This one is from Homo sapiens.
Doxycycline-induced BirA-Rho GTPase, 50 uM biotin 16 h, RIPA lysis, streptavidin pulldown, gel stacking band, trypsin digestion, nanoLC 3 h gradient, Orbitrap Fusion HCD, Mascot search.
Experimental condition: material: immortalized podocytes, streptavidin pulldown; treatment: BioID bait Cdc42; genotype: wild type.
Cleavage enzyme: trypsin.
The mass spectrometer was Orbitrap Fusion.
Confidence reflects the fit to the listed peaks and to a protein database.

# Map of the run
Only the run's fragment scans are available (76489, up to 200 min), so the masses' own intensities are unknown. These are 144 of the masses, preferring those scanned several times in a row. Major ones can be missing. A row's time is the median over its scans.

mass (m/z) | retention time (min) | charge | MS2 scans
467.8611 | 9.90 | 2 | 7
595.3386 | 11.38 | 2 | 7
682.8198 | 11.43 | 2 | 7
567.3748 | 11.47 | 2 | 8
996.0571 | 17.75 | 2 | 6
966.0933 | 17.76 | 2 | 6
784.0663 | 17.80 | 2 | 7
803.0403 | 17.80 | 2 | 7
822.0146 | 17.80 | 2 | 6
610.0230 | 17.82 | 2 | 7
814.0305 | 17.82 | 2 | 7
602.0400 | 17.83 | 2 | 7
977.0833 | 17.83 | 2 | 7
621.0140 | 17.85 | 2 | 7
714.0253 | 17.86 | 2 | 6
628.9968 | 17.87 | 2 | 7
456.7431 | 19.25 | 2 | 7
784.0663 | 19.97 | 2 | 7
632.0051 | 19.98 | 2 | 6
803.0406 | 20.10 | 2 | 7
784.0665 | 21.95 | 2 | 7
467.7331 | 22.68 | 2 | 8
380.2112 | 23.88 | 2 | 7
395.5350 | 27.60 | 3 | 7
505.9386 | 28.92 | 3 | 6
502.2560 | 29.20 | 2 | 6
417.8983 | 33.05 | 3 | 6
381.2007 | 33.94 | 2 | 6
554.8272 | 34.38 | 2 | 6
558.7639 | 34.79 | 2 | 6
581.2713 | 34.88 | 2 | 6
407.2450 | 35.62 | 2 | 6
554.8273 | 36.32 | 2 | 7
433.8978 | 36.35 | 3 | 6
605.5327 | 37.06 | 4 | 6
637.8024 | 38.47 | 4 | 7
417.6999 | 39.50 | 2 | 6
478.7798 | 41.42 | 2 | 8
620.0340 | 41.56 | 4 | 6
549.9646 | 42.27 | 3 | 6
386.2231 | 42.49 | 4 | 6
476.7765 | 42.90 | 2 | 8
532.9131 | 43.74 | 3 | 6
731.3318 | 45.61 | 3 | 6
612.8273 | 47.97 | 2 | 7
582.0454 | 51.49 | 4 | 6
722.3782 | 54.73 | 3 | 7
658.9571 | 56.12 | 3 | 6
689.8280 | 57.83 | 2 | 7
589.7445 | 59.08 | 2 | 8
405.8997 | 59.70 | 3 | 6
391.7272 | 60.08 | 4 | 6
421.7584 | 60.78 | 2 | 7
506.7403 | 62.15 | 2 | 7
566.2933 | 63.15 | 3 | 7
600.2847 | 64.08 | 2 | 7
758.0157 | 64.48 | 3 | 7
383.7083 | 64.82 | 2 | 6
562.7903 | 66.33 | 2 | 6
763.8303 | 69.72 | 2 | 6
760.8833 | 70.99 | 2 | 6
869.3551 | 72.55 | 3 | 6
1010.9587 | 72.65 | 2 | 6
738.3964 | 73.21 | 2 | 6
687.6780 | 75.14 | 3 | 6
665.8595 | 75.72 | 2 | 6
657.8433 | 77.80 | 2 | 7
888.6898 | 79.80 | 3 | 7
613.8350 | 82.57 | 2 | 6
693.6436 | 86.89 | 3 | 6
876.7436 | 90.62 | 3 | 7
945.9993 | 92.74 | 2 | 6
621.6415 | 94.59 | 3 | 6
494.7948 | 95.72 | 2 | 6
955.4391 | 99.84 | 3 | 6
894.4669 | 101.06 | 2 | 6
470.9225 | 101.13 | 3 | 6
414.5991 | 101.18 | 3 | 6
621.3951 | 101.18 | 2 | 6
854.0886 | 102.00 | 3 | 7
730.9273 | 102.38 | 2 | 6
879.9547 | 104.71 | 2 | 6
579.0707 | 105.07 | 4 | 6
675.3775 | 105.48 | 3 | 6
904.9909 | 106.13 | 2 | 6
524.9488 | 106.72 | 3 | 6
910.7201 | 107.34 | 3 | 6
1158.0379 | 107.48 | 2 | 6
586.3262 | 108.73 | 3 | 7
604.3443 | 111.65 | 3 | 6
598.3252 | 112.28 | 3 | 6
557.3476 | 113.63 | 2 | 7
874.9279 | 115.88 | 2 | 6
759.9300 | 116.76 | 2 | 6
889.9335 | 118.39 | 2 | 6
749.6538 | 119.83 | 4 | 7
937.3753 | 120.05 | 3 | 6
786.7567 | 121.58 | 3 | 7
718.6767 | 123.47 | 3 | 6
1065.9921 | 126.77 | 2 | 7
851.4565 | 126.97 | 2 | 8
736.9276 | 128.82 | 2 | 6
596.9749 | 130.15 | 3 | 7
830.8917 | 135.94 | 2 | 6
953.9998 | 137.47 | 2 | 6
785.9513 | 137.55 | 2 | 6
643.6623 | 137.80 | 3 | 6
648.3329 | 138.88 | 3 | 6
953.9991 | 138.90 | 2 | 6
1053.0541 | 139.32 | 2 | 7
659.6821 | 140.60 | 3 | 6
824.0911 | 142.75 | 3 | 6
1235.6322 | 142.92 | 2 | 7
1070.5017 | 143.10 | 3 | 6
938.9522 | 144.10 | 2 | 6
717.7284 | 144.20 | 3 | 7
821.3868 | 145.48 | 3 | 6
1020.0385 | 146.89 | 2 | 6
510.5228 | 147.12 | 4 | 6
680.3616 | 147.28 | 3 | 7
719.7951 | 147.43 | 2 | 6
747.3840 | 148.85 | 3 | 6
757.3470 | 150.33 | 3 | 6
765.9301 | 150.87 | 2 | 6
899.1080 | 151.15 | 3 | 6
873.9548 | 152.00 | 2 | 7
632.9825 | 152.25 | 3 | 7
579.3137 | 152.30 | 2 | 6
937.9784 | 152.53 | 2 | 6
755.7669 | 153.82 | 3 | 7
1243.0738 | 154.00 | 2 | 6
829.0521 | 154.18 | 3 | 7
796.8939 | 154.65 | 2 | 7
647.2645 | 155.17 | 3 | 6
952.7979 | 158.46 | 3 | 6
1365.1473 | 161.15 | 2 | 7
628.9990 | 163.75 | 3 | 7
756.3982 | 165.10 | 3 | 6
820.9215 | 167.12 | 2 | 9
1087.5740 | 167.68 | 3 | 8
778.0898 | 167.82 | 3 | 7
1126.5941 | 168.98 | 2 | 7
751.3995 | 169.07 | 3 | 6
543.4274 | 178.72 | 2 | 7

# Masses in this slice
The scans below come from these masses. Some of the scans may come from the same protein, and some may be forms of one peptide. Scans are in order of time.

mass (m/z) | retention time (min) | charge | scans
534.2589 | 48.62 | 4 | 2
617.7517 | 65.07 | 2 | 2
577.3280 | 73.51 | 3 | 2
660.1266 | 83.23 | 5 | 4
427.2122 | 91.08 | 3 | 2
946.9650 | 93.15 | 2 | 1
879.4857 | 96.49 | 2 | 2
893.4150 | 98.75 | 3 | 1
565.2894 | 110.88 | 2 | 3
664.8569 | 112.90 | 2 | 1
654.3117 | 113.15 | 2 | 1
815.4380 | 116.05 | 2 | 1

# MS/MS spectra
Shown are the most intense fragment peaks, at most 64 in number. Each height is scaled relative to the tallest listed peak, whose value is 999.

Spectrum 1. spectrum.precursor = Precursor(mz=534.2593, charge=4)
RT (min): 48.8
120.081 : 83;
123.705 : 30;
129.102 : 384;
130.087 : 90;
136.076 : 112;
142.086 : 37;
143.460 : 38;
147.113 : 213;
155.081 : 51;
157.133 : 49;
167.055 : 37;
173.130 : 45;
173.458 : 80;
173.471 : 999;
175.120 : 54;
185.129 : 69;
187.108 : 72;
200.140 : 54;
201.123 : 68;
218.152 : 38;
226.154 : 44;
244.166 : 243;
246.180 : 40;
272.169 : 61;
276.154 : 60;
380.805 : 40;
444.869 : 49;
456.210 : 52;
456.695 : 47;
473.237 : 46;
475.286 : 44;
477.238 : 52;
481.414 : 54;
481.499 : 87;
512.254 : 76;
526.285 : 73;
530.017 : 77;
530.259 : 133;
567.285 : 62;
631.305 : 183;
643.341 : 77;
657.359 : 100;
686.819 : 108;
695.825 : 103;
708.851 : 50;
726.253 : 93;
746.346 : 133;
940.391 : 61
Top hit: GKEGSALTEGAK[+58.0055]EEGGEEVAK (confidence 0.35)
From: Band 4.1-like protein 3 (EPB41L3, Q9Y2J2), if the peptide is right
Ion assignments:
129.102  y1-H2O
147.113  y1
631.305  y12++
530.259  b6
746.346  y14++
686.819  y13-H2O++
695.825  y13++
130.087  y1-NH3
643.341  b7
512.254  b6-H2O
201.123  y2-NH3
200.140  y2-H2O
218.152  y2

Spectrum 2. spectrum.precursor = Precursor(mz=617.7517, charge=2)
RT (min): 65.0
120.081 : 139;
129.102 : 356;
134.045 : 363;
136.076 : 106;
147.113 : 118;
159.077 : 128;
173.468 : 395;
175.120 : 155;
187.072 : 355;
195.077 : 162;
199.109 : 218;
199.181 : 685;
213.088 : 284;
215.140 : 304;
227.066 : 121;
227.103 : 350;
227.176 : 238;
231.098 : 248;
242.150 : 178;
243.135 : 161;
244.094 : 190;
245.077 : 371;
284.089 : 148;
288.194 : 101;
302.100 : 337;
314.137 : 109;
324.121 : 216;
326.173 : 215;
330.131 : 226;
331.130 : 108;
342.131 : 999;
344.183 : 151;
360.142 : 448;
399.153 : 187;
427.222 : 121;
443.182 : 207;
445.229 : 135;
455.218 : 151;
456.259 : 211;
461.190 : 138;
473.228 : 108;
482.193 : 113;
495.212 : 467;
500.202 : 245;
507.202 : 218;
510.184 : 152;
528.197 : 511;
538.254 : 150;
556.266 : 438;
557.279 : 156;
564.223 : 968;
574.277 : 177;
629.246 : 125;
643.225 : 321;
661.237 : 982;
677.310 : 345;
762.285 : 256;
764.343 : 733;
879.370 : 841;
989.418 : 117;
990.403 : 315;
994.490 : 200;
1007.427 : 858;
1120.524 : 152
Top hit: ETEITPEDGED (confidence 0.99)
From: Band 4.1-like protein 3 (EPB41L3, Q9Y2J2)
Ion assignments:
342.131  b3-H2O
661.237  y6
528.197  int PEDGE
360.142  b3
556.266  b5-H2O
245.077  y2-H2O
134.045  y1
302.100  y3-H2O
643.225  y6-H2O
213.088  b2-H2O
762.285  y7
231.098  b2
326.173  int TEI-H2O
443.182  int TPED
399.153  int PEDG
574.277  b5
344.183  int TEI
455.218  b4-H2O
445.229  a4
473.228  b4
Probably co-isolated: ILQDSLGGNC[+58.0055]R, 2+, precursor 617.30. Ions: y1 175.120, b2 227.176, y4 507.202, y5 564.223, y6 677.310, y7 764.343, y8 879.370, y9 1007.427

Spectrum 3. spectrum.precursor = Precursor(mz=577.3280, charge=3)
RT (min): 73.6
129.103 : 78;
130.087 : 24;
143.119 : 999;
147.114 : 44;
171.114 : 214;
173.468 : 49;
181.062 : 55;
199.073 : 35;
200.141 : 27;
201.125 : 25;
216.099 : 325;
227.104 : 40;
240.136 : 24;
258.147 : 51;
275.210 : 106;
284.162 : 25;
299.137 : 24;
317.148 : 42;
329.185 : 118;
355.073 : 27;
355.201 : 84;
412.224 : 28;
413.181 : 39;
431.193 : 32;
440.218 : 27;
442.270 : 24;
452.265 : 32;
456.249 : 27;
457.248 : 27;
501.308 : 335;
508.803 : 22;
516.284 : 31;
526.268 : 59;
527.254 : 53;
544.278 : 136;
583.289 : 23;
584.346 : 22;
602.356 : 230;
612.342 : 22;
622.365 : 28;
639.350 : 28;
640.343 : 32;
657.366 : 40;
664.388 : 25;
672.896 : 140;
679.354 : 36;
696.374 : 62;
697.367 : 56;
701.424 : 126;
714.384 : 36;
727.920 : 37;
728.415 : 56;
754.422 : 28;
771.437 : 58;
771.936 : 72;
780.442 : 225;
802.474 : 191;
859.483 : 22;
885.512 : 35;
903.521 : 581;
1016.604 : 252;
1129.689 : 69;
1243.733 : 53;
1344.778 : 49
Top hit: GISQTNLITTVTPEKK (confidence 0.99)
From: Band 4.1-like protein 3 (EPB41L3, Q9Y2J2)
Ion assignments:
143.119  a2
903.521  y8
501.308  y4
216.099  int SQ
1016.604  y9
602.356  y5
780.442  y14++
171.114  b2
802.474  y7
672.896  y12++
701.424  y6
329.185  int ISQ
275.210  y2
355.201  int PEK
129.103  y1-H2O
771.936  y14-NH3++
1129.689  y10
696.374  b7-H2O
771.437  y14-H2O++
728.415  y13-NH3++
1243.733  y11
258.147  b3
1344.778  y12
147.114  y1
317.148  int SQT
227.104  int PE
727.920  y13-H2O++
714.384  b7
885.512  y8-H2O
452.265  y8++
431.193  int SQTN
622.365  y11++
456.249  int TPEK
201.125  int IS
664.388  y12-NH3++
240.136  b3-H2O
299.137  int SQT-H2O
442.270  int TNLI
130.087  y1-NH3
583.289  b6-H2O
508.803  y9++
584.346  y5-H2O

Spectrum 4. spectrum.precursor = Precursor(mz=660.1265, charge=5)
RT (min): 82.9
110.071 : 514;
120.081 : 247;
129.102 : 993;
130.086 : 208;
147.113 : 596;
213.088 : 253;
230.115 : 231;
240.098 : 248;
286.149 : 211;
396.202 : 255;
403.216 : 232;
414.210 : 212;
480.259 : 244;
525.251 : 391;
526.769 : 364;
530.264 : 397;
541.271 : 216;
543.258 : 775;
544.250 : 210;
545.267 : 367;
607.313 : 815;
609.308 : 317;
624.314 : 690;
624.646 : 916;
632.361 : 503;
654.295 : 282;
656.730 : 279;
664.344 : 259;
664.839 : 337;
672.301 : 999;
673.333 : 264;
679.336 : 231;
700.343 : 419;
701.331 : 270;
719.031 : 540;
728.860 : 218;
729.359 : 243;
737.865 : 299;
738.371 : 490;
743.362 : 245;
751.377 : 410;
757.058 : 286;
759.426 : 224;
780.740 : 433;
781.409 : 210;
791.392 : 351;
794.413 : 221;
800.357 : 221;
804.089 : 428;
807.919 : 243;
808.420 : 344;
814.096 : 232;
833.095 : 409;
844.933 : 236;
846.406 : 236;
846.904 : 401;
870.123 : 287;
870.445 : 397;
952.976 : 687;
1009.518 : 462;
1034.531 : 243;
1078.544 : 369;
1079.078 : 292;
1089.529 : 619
Top hit: unknown

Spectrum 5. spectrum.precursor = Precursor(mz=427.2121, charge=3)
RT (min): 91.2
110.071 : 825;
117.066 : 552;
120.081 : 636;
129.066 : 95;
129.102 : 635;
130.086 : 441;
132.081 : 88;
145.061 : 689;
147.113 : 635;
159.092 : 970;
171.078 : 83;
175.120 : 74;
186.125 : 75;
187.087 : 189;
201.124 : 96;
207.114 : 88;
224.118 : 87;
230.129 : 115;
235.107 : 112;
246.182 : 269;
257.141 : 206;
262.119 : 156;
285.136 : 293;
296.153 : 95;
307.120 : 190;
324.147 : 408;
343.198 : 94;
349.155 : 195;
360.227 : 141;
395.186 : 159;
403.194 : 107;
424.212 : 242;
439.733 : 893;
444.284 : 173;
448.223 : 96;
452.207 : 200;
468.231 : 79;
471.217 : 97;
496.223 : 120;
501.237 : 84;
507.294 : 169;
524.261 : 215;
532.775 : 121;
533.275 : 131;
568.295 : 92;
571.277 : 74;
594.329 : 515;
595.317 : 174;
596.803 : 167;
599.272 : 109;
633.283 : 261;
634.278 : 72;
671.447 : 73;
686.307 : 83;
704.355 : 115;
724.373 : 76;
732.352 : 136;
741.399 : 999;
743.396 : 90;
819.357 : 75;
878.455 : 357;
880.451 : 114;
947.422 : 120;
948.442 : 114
Top hit: SGAWHFSFNVK (confidence 0.99)
From: Band 4.1-like protein 3 (EPB41L3, Q9Y2J2)
Ion assignments:
741.399  y6
159.092  W immonium
439.733  y7++
110.071  H immonium
145.061  b2
120.081  F immonium
129.102  y1-H2O
147.113  y1
117.066  a2
594.329  y5
130.086  y1-NH3
324.147  int WH
878.455  y7
285.136  int HF
246.182  y2
524.261  y8-NH3++
257.141  int HF-CO
452.207  int GAWH
349.155  int SFN
507.294  y4
596.803  y10++
395.186  int AWH
262.119  int FN
360.227  y3
533.275  y8++ 13C
532.775  y8++
496.223  int FSFN
235.107  int FS
471.217  int WHF
448.223  int SFNV
129.066  int GA
296.153  int WH-CO
343.198  y3-NH3
568.295  y9++
207.114  int FS-CO
686.307  b6
724.373  y6-NH3

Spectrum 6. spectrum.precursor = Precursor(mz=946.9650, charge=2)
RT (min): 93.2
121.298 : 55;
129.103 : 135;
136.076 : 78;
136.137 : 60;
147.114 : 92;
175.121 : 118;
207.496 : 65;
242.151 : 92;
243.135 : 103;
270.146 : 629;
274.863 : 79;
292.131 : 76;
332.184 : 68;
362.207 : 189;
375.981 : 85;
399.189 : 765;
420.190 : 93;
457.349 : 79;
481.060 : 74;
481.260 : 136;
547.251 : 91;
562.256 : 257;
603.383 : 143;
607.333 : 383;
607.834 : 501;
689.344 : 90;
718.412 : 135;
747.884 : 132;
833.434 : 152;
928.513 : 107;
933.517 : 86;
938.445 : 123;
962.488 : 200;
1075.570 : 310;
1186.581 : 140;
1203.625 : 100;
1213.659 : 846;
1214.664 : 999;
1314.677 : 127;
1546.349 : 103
Top hit: [+27.9949]-QLEYQQLEDDKLSQK (confidence 0.90)
From: Band 4.1-like protein 3 (EPB41L3, Q9Y2J2)
Ion assignments:
399.189  b3
270.146  b2
1075.570  y9
562.256  b4
962.488  y8
362.207  y3
833.434  y7
603.383  y5
1186.581  y10-NH3
129.103  y1-H2O
718.412  y6
747.884  y12++
1314.677  y11-NH3
938.445  parent-NH3++
243.135  int LE
1203.625  y10
420.190  int YQQ
147.114  y1
242.151  a2
136.076  Y immonium
292.131  int YQ

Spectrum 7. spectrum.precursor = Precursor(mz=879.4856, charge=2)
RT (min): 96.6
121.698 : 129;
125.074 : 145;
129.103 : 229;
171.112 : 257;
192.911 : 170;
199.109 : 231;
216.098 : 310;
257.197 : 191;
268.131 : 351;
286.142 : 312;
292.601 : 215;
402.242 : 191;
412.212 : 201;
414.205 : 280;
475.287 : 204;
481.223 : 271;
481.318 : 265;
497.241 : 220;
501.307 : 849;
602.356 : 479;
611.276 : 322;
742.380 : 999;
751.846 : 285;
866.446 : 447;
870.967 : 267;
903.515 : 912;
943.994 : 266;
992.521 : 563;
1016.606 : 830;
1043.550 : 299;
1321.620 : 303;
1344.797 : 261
Top hit: [+27.9949]-GISQTNLITTVTPEKK (confidence 0.40)
From: Band 4.1-like protein 3 (EPB41L3, Q9Y2J2), if the peptide is right
Ion assignments:
742.380  b7
903.515  y8
501.307  y4
1016.606  y9
602.356  y5
268.131  b3-H2O
286.142  b3
216.098  int SQ
414.205  b4
171.112  a2
199.109  b2
129.103  y1-H2O
497.241  b5-H2O
257.197  y2-H2O

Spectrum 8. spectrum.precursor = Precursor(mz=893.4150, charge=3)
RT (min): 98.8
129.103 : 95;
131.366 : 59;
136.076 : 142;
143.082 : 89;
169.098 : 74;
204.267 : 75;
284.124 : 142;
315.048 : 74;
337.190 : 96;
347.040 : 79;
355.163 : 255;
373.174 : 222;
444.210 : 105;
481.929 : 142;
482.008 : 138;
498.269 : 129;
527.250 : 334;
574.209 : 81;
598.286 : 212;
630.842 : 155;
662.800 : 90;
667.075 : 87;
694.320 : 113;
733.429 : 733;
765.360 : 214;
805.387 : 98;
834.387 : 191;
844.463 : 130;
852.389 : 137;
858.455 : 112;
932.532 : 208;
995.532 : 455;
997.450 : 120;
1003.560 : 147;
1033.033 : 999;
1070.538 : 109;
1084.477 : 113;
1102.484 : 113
Top hit: [+27.9949]-VVHASGDASYSAGDSGDAAAQPAFTGIK (confidence 0.30) or VVHAS[+27.9949]GDASYSAGDSGDAAAQPAFTGIK (confidence 0.05)
From: Band 4.1-like protein 3 (EPB41L3, Q9Y2J2), if the peptide is right
Ion assignments (first sequence):
733.429  y7
765.360  b8
932.532  y9
834.387  b9-H2O
1003.560  y10
136.076  Y immonium
852.389  b9
844.463  y8-NH3
997.450  b10-H2O
1084.477  b11-H2O
1102.484  b11
694.320  b7
129.103  y1-H2O

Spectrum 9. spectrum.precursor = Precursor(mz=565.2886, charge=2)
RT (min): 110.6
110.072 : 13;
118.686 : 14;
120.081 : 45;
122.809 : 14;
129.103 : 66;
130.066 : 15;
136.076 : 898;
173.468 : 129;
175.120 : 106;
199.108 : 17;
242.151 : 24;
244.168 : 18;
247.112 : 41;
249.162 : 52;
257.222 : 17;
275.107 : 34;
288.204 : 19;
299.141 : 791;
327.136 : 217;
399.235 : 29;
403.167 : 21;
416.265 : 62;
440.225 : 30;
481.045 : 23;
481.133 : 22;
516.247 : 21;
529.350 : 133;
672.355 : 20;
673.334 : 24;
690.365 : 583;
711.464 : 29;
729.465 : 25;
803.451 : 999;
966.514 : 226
Top hit: YYLC[+58.0055]LQLR (confidence 0.99)
From: Band 4.1-like protein 3 (EPB41L3, Q9Y2J2) (or a close relative)
Ion assignments:
803.451  y6
136.076  Y immonium
299.141  a2
690.365  y5
966.514  y7
327.136  b2
529.350  y4
175.120  y1
416.265  y3
247.112  int LC[+58.0055]-CO
275.107  int LC[+58.0055]
440.225  b3
399.235  y3-NH3
242.151  int LQ
673.334  y5-NH3
403.167  int C[+58.0055]LQ
288.204  y2

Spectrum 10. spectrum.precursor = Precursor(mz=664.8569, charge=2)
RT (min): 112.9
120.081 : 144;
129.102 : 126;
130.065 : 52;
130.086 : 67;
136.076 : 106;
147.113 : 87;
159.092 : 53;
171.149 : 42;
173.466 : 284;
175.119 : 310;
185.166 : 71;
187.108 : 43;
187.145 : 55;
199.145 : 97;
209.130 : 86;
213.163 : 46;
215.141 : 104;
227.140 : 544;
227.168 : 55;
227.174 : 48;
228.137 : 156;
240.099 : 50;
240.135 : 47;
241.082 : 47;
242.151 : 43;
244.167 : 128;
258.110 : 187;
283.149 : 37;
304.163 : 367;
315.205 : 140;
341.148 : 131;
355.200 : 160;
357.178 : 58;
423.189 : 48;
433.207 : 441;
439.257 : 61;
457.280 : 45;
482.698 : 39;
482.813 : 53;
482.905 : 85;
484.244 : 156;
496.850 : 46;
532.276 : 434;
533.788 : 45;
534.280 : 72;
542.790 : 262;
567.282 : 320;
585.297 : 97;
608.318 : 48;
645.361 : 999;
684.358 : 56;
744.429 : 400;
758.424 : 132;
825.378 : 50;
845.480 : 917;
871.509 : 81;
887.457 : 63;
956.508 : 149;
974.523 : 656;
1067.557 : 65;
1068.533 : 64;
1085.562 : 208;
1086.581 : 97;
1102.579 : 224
Top hit: [+27.9949]-VVQETVLVEER (confidence 0.90)
From: Band 4.1-like protein 3 (EPB41L3, Q9Y2J2)
Ion assignments:
645.361  y5
845.480  y7
974.523  y8
227.140  b2
433.207  y3
532.276  y4
744.429  y6
304.163  y2
567.282  b5-H2O
175.119  y1
542.790  y9-H2O++
1102.579  y9
1085.562  y9-NH3
258.110  int QE
355.200  b3
228.137  int VQ
484.244  b4
956.508  y8-H2O
199.145  a2
585.297  b5
209.130  b2-H2O
185.166  int VL-CO
357.178  int VQE
684.358  b6
240.099  int QE-H2O
213.163  int VL

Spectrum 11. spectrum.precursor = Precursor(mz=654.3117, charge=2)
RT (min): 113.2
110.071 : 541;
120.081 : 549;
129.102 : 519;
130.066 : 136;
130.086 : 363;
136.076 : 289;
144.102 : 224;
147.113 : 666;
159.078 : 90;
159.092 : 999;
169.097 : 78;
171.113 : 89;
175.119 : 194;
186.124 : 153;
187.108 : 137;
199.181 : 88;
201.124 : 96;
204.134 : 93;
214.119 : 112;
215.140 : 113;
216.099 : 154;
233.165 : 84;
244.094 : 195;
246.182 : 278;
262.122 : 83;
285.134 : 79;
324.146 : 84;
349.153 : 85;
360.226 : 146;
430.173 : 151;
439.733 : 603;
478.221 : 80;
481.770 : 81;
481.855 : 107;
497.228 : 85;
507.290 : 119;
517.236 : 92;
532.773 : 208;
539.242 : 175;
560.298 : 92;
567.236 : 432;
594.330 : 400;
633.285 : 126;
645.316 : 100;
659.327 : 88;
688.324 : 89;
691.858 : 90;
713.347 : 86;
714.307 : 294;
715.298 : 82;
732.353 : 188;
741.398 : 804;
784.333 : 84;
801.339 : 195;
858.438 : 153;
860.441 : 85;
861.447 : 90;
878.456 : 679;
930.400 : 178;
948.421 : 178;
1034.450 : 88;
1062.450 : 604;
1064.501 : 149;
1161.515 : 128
Relative to scan 5, this peptide measures about 27.99 Da heavier. Recurring here: that scan's y2, y3, y4, y5, y6, y7, y7++ and y8++. Moved by the same mass: scan 5's b6 to 714.307.
Top hit: [+27.9949]-SGAWHFSFNVK (confidence 0.70) or S[+27.9949]GAWHFSFNVK (confidence 0.15)
From: Band 4.1-like protein 3 (EPB41L3, Q9Y2J2)
Ion assignments (first sequence):
159.092  W immonium
741.398  y6
878.456  y7
147.113  y1
1062.450  b9
439.733  y7++
120.081  F immonium
110.071  H immonium
129.102  y1-H2O
567.236  b5
594.330  y5
130.086  y1-NH3
714.307  b6
246.182  y2
532.773  y8++
244.094  b3
801.339  b7
930.400  b8-H2O
539.242  a5
216.099  a3
186.124  int NV-CO
430.173  b4
360.226  y3
1161.515  b10
507.290  y4
214.119  int NV
645.316  parent-H2O++
861.447  y7-H2O 13C
1034.450  a9
349.153  int SFN
860.441  y7-H2O
324.146  int WH
262.122  int FN
285.134  int HF

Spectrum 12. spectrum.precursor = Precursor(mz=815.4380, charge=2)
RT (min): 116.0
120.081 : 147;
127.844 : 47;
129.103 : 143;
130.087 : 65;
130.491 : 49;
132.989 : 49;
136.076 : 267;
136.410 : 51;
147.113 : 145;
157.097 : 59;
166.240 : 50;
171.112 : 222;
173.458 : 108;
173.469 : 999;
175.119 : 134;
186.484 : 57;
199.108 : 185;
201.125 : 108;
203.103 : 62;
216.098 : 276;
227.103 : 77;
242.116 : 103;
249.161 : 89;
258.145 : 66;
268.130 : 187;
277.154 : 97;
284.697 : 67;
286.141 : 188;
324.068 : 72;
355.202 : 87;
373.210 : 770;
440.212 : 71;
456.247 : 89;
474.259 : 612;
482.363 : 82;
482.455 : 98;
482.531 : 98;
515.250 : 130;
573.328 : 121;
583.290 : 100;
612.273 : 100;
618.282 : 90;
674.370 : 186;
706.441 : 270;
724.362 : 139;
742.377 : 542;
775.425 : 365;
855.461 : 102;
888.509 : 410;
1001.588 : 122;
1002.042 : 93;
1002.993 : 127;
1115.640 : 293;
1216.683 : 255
Top hit: [+27.9949]-GISQTNLITTVTPEK (confidence 0.70) or GIS[+27.9949]QTNLITTVTPEK (confidence 0.15)
From: Band 4.1-like protein 3 (EPB41L3, Q9Y2J2)
Ion assignments (first sequence):
373.210  y3
474.259  y4
742.377  b7
888.509  y8
775.425  y7
1115.640  y10
216.098  int SQ
1216.683  y11
171.112  a2
286.141  b3
268.130  b3-H2O
674.370  y6
199.108  b2
147.113  y1
129.103  y1-H2O
724.362  b7-H2O
515.250  b5
1001.588  y9
573.328  y5
201.125  int IS
855.461  b8
456.247  y4-H2O
355.202  y3-H2O
227.103  int PE
258.145  a3
130.087  y1-NH3
203.103  int TT

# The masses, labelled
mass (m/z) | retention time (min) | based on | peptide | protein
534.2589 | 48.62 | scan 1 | GKEGSALTEGAK[+58.0055]EEGGEEVAK (only a guess) | EPB41L3, if the peptide is right
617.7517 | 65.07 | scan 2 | ETEITPEDGED | EPB41L3
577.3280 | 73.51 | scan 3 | GISQTNLITTVTPEKK | EPB41L3
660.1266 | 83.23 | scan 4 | unknown | -
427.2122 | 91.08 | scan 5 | SGAWHFSFNVK | EPB41L3
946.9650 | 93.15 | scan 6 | [+27.9949]-QLEYQQLEDDKLSQK | EPB41L3
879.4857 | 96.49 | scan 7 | [+27.9949]-GISQTNLITTVTPEKK (only a guess) | EPB41L3, if the peptide is right
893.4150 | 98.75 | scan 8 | [+27.9949]-VVHASGDASYSAGDSGDAAAQPAFTGIK (only a guess) | EPB41L3, if the peptide is right
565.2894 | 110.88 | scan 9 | YYLC[+58.0055]LQLR | EPB41L3 (or a close relative)
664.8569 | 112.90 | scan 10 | [+27.9949]-VVQETVLVEER | EPB41L3
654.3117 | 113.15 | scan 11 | [+27.9949]-SGAWHFSFNVK (site uncertain) | EPB41L3
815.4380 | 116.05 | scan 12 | [+27.9949]-GISQTNLITTVTPEK (site uncertain) | EPB41L3

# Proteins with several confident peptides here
- Scans 2, 3, 5, 6, 9, 10, 11 and 12: 7 peptides of Band 4.1-like protein 3 (EPB41L3, Q9Y2J2). These scans cover residues 76-90, 177-187, 203-210, 458-473, 851-861 and 1077-1087 of its 1087 residues. 1 of the peptides could also come from a close relative. Scans 1, 7 and 8 may belong here too.